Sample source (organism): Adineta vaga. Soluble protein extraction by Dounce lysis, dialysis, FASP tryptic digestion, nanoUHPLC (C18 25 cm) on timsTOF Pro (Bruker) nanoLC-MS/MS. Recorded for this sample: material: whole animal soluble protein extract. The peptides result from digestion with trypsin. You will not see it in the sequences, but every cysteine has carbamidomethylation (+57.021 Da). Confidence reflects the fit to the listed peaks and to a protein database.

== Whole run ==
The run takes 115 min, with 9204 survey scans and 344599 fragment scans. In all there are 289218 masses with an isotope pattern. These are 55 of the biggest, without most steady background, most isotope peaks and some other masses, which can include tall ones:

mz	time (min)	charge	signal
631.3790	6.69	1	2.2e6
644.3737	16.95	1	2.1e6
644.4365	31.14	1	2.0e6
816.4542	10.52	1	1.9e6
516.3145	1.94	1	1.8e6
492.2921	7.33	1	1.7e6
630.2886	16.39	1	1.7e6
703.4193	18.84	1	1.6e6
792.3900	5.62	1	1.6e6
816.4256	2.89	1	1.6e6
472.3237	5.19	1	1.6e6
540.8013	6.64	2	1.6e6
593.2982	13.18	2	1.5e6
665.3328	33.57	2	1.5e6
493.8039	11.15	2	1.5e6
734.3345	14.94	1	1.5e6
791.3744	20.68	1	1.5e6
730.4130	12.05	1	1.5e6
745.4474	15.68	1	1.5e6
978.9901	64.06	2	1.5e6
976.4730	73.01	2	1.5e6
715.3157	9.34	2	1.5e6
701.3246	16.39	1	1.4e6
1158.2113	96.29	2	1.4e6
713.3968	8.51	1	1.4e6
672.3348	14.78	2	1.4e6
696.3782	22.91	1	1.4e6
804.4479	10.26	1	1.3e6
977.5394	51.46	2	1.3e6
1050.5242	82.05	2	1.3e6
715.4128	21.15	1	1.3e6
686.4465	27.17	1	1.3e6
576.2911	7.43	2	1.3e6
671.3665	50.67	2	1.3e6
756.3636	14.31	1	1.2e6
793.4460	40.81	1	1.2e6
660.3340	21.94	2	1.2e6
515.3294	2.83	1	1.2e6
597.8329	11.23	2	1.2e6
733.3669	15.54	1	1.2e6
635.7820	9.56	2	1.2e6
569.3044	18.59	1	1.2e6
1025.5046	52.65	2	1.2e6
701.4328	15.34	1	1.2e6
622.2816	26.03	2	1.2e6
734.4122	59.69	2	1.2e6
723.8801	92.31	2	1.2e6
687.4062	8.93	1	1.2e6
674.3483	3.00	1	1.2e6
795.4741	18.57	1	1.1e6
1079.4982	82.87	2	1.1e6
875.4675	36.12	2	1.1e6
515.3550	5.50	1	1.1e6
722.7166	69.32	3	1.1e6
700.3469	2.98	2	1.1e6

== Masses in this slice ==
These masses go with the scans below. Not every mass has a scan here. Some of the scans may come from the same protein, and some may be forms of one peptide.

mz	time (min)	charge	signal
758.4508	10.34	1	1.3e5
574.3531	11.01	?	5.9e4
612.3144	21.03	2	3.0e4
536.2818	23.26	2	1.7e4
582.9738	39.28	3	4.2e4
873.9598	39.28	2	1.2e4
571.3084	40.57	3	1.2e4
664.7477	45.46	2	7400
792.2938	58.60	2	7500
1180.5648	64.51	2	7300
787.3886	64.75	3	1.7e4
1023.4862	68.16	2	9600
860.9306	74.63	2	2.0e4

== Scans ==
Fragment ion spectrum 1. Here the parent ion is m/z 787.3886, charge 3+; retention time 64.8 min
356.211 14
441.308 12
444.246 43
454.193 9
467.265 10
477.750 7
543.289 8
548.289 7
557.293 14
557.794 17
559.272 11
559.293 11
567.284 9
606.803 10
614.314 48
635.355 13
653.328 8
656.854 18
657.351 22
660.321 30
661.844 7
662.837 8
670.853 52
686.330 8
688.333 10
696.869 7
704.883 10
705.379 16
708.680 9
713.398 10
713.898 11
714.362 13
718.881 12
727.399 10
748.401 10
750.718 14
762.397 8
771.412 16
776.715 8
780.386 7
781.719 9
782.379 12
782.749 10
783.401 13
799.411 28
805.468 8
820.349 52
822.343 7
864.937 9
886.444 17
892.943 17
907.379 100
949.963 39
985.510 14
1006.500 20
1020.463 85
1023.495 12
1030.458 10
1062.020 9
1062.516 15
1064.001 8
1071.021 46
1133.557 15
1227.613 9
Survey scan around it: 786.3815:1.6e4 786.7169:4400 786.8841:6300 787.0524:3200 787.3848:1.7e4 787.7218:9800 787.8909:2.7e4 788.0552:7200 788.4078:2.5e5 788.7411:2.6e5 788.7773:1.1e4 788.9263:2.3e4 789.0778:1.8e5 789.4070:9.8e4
Labelled peaks:
mz,ion
444.246,y4
454.193,y8^2
548.289,b9-18^2
557.293,b9^2
557.794,b9^2 isotope
559.272,y5
567.284,y10^2
614.314,b10^2
660.321,y6
661.844,b11-18^2
670.853,b11^2
686.330,b5
688.333,y12^2
718.881,b12-17^2
727.399,b12^2
762.397,b13-17^2
771.412,a6
781.719,parent-17^3
782.379,b6-17
799.411,b6
820.349,y7
886.444,b7
892.943,b15-17^2
907.379,y8
949.963,b16-18^2
985.510,b8
1020.463,y9
1023.495,y18^2
1133.557,y10
1227.613,b10
Leading candidate: WKNEQLSVQNILSCTDPEAK (confidence 0.99)
Protein: SMB domain-containing protein (EDS130_LOCUS4031, A0A813RMU5, Adineta ricciae)

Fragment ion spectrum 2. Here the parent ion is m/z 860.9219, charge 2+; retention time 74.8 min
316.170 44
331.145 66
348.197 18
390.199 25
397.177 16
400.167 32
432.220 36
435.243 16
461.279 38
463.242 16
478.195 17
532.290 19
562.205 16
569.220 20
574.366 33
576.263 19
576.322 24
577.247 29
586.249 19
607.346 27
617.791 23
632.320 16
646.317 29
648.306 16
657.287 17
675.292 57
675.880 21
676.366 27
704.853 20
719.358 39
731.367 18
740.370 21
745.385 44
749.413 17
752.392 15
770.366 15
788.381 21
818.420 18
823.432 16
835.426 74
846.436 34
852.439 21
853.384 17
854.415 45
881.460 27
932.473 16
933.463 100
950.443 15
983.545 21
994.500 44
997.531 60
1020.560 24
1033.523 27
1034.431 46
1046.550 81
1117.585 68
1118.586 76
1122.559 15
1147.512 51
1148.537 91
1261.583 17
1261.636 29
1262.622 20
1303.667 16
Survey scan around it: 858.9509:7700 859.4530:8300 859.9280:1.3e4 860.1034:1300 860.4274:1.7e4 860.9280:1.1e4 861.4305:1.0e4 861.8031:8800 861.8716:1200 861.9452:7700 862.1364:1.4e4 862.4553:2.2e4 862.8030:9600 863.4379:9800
Labelled peaks:
mz,ion
331.145,b3
400.167,b4-18
432.220,y4
586.249,b5-18
646.317,y6
657.287,b6-18
675.292,b6
745.385,y7
752.392,y14^2
770.366,b7-18
788.381,b7
846.436,y8
933.463,y9
1046.550,y10
1117.585,y11
1118.586,y11 isotope
1303.667,y12
Leading candidate: CGISWALSTVDVAADR (confidence 0.99)
Protein: SMB domain-containing protein (EDS130_LOCUS4031, A0A813RMU5, Adineta ricciae)

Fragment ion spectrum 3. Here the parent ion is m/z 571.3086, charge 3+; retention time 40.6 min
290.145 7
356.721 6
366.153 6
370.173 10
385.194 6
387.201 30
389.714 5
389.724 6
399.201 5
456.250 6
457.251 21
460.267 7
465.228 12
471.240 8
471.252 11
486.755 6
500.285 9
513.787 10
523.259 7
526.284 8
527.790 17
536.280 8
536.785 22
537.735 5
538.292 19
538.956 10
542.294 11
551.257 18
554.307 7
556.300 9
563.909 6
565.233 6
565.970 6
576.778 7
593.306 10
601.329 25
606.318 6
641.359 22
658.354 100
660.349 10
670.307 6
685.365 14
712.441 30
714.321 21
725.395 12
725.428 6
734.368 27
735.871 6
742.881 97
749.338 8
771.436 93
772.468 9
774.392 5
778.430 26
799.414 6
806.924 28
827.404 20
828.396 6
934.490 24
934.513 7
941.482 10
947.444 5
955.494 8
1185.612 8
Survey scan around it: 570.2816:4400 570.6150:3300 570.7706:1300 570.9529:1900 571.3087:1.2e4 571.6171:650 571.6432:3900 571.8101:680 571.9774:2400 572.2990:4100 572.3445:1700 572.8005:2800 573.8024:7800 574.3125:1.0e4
Labelled peaks:
mz,ion
290.145,y2
370.173,y3-17
387.201,y3
389.714,b7^2
471.240,b8^2
500.285,y4
527.790,b9^2
536.280,y9^2
556.300,b10^2
593.306,y10^2
601.329,y5
641.359,b6
658.354,y6
685.365,y12^2
734.368,y13-17^2
742.881,y13^2
771.436,y7
778.430,b7
806.924,y14^2
934.490,y8
941.482,b8
1185.612,y10
Leading candidate: VKDALNHYLGTIPDR (confidence 0.99)
Protein: a variant or close relative of SMB domain-containing protein (EDS130_LOCUS4031, A0A813RMU5, Adineta ricciae)

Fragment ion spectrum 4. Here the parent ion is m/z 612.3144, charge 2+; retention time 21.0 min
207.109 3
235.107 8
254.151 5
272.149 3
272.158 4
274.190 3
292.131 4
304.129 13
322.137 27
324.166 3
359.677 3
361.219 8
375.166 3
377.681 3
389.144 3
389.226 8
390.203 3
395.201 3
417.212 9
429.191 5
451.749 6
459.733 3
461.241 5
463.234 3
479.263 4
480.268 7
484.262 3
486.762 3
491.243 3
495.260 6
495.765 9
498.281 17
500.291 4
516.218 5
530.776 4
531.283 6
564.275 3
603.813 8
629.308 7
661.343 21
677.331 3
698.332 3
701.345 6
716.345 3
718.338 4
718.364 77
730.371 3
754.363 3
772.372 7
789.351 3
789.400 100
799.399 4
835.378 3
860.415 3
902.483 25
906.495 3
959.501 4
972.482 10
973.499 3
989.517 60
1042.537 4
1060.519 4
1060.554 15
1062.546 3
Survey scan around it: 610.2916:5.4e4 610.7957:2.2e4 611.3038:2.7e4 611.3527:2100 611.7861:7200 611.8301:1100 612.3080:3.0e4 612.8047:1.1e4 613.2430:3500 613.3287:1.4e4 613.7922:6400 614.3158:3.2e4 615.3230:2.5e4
Labelled peaks:
mz,ion
235.107,b2
254.151,int(ASL-18)
272.158,int(ASL)
274.190,y2
292.131,int(AGY)
304.129,b3-18
322.137,b3
324.166,int(HSV)
361.219,y3
395.201,y7^2
417.212,b4-18
429.191,int(AGYH)
451.749,y8^2
480.268,y4-18
495.260,y9^2
498.281,y4
530.776,y10^2
661.343,y5
701.345,y6-17
718.364,y6
772.372,y7-17
789.400,y7
902.483,y8
972.482,y9-17
989.517,y9
1042.537,y10-18
1060.554,y10
Leading candidate: YASLAGYHSVR (confidence 0.99)
Protein: SMB domain-containing protein (EDS130_LOCUS4031, A0A813RMU5, Adineta ricciae)

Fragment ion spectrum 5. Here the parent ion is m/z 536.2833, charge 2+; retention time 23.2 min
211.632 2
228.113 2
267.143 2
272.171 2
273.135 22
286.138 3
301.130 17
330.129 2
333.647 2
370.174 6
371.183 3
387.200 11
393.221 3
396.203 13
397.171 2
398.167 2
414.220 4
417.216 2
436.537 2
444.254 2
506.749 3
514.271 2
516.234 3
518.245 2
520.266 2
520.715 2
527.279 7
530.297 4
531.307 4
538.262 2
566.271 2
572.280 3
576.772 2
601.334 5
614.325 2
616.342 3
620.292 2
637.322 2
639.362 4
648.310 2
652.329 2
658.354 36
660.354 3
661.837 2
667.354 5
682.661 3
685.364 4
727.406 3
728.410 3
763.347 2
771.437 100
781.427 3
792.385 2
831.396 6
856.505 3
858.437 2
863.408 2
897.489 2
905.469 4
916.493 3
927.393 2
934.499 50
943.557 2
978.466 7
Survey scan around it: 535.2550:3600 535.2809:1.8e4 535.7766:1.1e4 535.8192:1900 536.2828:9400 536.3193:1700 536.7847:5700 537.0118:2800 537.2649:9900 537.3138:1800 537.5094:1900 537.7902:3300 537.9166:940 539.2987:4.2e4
Compared with scan 3, the neutral mass is about 640.35 Da lighter. The peaks in common include scan 3's y3, y5, y6, y7 and y8. Moved by the same mass: scan 3's b8 to 301.130 (b2 here).
Labelled peaks:
mz,ion
273.135,a2
301.130,b2
370.174,y3-17
387.200,y3
396.203,b3-18
414.220,b3
527.279,parent-18^2
572.280,b5
601.334,y5
658.354,y6
667.354,b6-18
685.364,b6
771.437,y7
916.493,y8-18
934.499,y8
Leading candidate: HYLGTIPDR (confidence 0.99)
Protein: SMB domain-containing protein (EDS130_LOCUS4031, A0A813RMU5, Adineta ricciae)

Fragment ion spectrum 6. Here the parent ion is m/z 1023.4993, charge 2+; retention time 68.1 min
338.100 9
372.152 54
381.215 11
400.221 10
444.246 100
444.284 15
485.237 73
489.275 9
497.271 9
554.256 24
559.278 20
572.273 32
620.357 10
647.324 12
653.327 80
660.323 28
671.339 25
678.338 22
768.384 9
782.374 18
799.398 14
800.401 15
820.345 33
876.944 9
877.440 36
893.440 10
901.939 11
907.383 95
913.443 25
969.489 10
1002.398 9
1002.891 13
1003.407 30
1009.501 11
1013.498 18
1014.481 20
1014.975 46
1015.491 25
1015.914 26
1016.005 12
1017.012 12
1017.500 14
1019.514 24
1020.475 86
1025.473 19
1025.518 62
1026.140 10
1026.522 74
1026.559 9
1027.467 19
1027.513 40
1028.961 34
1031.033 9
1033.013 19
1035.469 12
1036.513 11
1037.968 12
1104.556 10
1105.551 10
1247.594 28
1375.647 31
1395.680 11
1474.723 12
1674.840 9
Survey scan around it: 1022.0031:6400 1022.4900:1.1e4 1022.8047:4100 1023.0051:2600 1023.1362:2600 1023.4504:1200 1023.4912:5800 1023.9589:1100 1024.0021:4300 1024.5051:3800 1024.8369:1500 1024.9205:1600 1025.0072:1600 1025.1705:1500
Relative to scan 1, the neutral mass is about 314.16 Da lighter. Recurring here: that scan's y4, y5, y6, y7, y8 and y9. Moved by the same mass: that scan's b7 to 572.273 (b5 here), b8 to 671.339 (b6 here), b10 to 913.443 (b8 here).
Labelled peaks:
mz,ion
372.152,b3
444.246,y4
485.237,b4
554.256,b5-18
559.278,y5
572.273,b5
653.327,b6-18
660.323,y6
671.339,b6
782.374,b7-17
799.398,b7
820.345,y7
893.440,y16-17^2
907.383,y8
913.443,b8
1009.501,b9-17
1014.481,parent-18^2
1014.975,parent-17^2
1020.475,y9
1026.522,b9
1247.594,y11
1375.647,y12
1474.723,y13
1674.840,y15
Leading candidate: NEQLSVQNILSCTDPEAK (confidence 0.99)
Protein: SMB domain-containing protein (EDS130_LOCUS4031, A0A813RMU5, Adineta ricciae)

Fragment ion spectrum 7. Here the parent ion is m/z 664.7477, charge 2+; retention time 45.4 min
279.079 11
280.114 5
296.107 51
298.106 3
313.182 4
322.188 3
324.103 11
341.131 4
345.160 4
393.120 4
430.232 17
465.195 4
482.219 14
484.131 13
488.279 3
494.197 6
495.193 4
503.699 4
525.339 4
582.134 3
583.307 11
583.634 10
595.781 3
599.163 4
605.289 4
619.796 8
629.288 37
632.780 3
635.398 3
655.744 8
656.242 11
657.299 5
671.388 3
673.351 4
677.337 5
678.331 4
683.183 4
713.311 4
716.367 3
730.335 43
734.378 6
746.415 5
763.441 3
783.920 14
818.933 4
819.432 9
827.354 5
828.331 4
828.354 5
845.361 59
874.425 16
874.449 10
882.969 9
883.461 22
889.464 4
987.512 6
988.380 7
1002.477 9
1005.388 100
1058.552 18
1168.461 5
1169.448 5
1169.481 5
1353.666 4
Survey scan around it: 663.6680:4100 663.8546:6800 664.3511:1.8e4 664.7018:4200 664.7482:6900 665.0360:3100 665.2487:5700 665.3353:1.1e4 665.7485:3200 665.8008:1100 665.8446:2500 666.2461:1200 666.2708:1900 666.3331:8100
Labelled peaks:
mz,ion
296.107,a2
322.188,y2
324.103,b2
465.195,y3-17
482.219,y3
484.131,b3
494.197,y7-18^2
599.163,b4
629.288,y4
655.744,parent-18^2
656.242,parent-17^2
713.311,y5-17
730.335,y5
827.354,y6-18
828.331,y6-17
828.354,y6-18 isotope
845.361,y6
988.380,y7-17
1005.388,y7
1168.461,y8
Leading candidate: CYCDTFCFR (confidence 0.99)
Protein: SMB domain-containing protein (EDS130_LOCUS4031, A0A813RMU5, Adineta ricciae)

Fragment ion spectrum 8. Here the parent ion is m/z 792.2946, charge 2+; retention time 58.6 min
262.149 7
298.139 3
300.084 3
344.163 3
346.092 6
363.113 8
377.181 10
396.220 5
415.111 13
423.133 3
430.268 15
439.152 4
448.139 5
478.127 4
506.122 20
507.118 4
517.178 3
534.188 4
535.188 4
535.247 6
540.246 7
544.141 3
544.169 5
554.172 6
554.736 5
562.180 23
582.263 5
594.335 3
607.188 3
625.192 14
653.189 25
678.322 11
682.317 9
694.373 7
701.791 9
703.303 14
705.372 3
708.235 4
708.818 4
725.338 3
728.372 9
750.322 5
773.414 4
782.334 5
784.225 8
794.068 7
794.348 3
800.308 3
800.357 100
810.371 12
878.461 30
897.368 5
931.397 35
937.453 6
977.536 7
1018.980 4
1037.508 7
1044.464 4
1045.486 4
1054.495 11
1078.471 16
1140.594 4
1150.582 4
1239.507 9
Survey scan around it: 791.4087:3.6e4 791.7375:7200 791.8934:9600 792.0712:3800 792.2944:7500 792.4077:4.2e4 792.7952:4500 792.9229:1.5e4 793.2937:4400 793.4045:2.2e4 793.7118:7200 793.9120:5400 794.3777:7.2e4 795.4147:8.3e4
Labelled peaks:
mz,ion
262.149,y2
346.092,b3
377.181,y3
423.133,int(DCF)
478.127,a4
506.122,b4
540.246,y4
554.172,int(DCFM)
625.192,a5
653.189,b5
703.303,y5
782.334,y6-18
784.225,b6
800.357,y6
931.397,y7
1078.471,y8
Leading candidate: DDDCFMPYYDSR (confidence 0.99)
Protein: SMB domain-containing protein (EDS130_LOCUS4031, A0A813RMU5, Adineta ricciae)
Probably mixed in: AMETLNIQFGSTDR (2+, m/z 791.88): y5 535.247, y6 682.317, y7 810.371, y9 1037.508, y10 1150.582

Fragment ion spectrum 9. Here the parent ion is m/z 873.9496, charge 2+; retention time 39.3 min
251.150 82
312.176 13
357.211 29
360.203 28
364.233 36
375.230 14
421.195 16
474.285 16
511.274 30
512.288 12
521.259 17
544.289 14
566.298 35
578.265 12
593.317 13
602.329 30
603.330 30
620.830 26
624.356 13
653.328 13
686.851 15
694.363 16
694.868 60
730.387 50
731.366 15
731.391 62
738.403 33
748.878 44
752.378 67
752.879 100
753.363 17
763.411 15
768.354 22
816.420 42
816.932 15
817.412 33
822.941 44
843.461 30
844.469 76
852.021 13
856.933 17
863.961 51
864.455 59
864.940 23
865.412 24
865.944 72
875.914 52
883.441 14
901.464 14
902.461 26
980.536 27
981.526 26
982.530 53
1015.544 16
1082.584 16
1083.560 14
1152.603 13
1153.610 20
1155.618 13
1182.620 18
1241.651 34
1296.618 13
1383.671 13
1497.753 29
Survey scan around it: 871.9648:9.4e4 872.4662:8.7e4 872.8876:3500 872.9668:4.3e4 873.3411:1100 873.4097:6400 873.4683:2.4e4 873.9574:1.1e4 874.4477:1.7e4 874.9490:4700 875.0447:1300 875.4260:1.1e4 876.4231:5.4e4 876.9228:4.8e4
Labelled peaks:
mz,ion
251.150,b2
312.176,y2
364.233,b3
511.274,y4
566.298,b5
624.356,y5
653.328,b6
738.403,y6
748.878,y13^2
768.354,b7
817.412,y14^2
864.940,parent-18^2
1296.618,y11
1383.671,y12
Leading candidate: LHLSDSDLQNIAQHR (confidence 0.99)
Protein: SMB domain-containing protein (EDS130_LOCUS4031, A0A813RMU5, Adineta ricciae)

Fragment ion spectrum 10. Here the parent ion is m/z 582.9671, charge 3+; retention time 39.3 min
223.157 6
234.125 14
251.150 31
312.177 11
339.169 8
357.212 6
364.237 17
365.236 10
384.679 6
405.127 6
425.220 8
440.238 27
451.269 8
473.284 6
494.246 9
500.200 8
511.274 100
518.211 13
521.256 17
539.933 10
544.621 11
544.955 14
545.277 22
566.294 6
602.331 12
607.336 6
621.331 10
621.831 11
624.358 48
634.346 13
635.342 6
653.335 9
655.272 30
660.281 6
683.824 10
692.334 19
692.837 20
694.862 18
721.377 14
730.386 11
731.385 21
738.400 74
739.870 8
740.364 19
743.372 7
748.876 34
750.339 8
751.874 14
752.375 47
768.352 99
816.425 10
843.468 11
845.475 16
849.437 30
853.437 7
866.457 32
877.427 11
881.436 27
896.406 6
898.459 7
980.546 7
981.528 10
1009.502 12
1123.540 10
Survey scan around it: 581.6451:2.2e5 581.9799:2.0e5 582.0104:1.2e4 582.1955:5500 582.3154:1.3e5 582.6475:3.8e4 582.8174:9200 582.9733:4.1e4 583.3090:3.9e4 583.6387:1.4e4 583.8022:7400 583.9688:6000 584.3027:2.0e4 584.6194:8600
Same neutral mass as scan 9, at another charge and at about the same time. The peaks in common include that scan's b3, b5, b7, y2, y4, y5, y6 and y13^2.
Labelled peaks:
mz,ion
223.157,a2
251.150,b2
312.177,y2
364.237,b3
384.679,b7^2
405.127,int(SDSD)
425.220,y7-17^2
440.238,y3
451.269,b4
494.246,y4-17
511.274,y4
545.277,y14^3
566.294,b5
607.336,y5-17
624.358,y5
683.824,y12-17^2
692.334,y12^2
692.837,y12^2 isotope
721.377,y6-17
738.400,y6
739.870,y13-18^2
740.364,y13-17^2
748.876,y13^2
750.339,b7-18
768.352,b7
849.437,y7-17
853.437,a8
866.457,y7
881.436,b8
1009.502,b9
1123.540,b10
Leading candidate: LHLSDSDLQNIAQHR (confidence 0.99)
Protein: SMB domain-containing protein (EDS130_LOCUS4031, A0A813RMU5, Adineta ricciae)
Probably mixed in: LKDFSATHLQELANR (3+, m/z 581.64): b3 357.212, y4 473.284, y6 730.386, y7 843.468

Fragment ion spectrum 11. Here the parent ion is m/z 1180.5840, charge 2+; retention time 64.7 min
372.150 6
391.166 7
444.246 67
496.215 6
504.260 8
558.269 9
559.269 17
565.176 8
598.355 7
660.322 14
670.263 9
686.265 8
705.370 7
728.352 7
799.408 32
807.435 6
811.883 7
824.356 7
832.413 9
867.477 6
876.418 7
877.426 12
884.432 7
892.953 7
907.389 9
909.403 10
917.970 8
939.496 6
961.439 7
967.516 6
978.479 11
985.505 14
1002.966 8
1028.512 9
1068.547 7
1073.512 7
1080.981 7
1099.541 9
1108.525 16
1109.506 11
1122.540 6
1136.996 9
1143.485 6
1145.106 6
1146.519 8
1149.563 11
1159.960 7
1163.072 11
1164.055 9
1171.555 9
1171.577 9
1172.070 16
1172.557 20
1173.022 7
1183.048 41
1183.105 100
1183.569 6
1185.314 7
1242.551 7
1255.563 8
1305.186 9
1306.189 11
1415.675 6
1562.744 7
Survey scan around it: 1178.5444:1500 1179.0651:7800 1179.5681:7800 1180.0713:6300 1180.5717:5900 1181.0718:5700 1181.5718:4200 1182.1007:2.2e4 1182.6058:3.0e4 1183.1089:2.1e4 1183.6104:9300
Same neutral mass as scan 1, in a different charge state and at about the same time. The peaks in common include that scan's b6, b8, y4, y5, y6 and y8.
Labelled peaks:
mz,ion
372.150,int(NEQ)
444.246,y4
558.269,b4
559.269,y5
660.322,y6
799.408,b6
892.953,b15-17^2
907.389,y8
967.516,b8-18
985.505,b8
1171.577,parent-18^2
1172.070,parent-17^2
Leading candidate: WKNEQLSVQNILSCTDPEAK (confidence 0.90)
Protein: SMB domain-containing protein (EDS130_LOCUS4031, A0A813RMU5, Adineta ricciae)

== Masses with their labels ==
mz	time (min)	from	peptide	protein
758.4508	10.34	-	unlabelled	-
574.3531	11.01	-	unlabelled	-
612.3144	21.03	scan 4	YASLAGYHSVR	SMB domain-containing protein (A0A813RMU5)
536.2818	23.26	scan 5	HYLGTIPDR	SMB domain-containing protein (A0A813RMU5)
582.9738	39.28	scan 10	LHLSDSDLQNIAQHR	SMB domain-containing protein (A0A813RMU5)
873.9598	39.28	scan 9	LHLSDSDLQNIAQHR	SMB domain-containing protein (A0A813RMU5)
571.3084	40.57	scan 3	VKDALNHYLGTIPDR	a variant or close relative of SMB domain-containing protein (A0A813RMU5)
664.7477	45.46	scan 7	CYCDTFCFR	SMB domain-containing protein (A0A813RMU5)
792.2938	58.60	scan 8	DDDCFMPYYDSR	SMB domain-containing protein (A0A813RMU5)
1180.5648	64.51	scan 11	WKNEQLSVQNILSCTDPEAK	SMB domain-containing protein (A0A813RMU5)
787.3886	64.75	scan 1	WKNEQLSVQNILSCTDPEAK	SMB domain-containing protein (A0A813RMU5)
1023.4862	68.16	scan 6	NEQLSVQNILSCTDPEAK	SMB domain-containing protein (A0A813RMU5)
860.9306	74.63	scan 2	CGISWALSTVDVAADR	SMB domain-containing protein (A0A813RMU5)

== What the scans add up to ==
- Scans 1, 2, 3, 4, 5, 6, 7, 8, 9, 10 and 11: 9 peptides of SMB domain-containing protein (EDS130_LOCUS4031, A0A813RMU5, Adineta ricciae) or of its close relatives.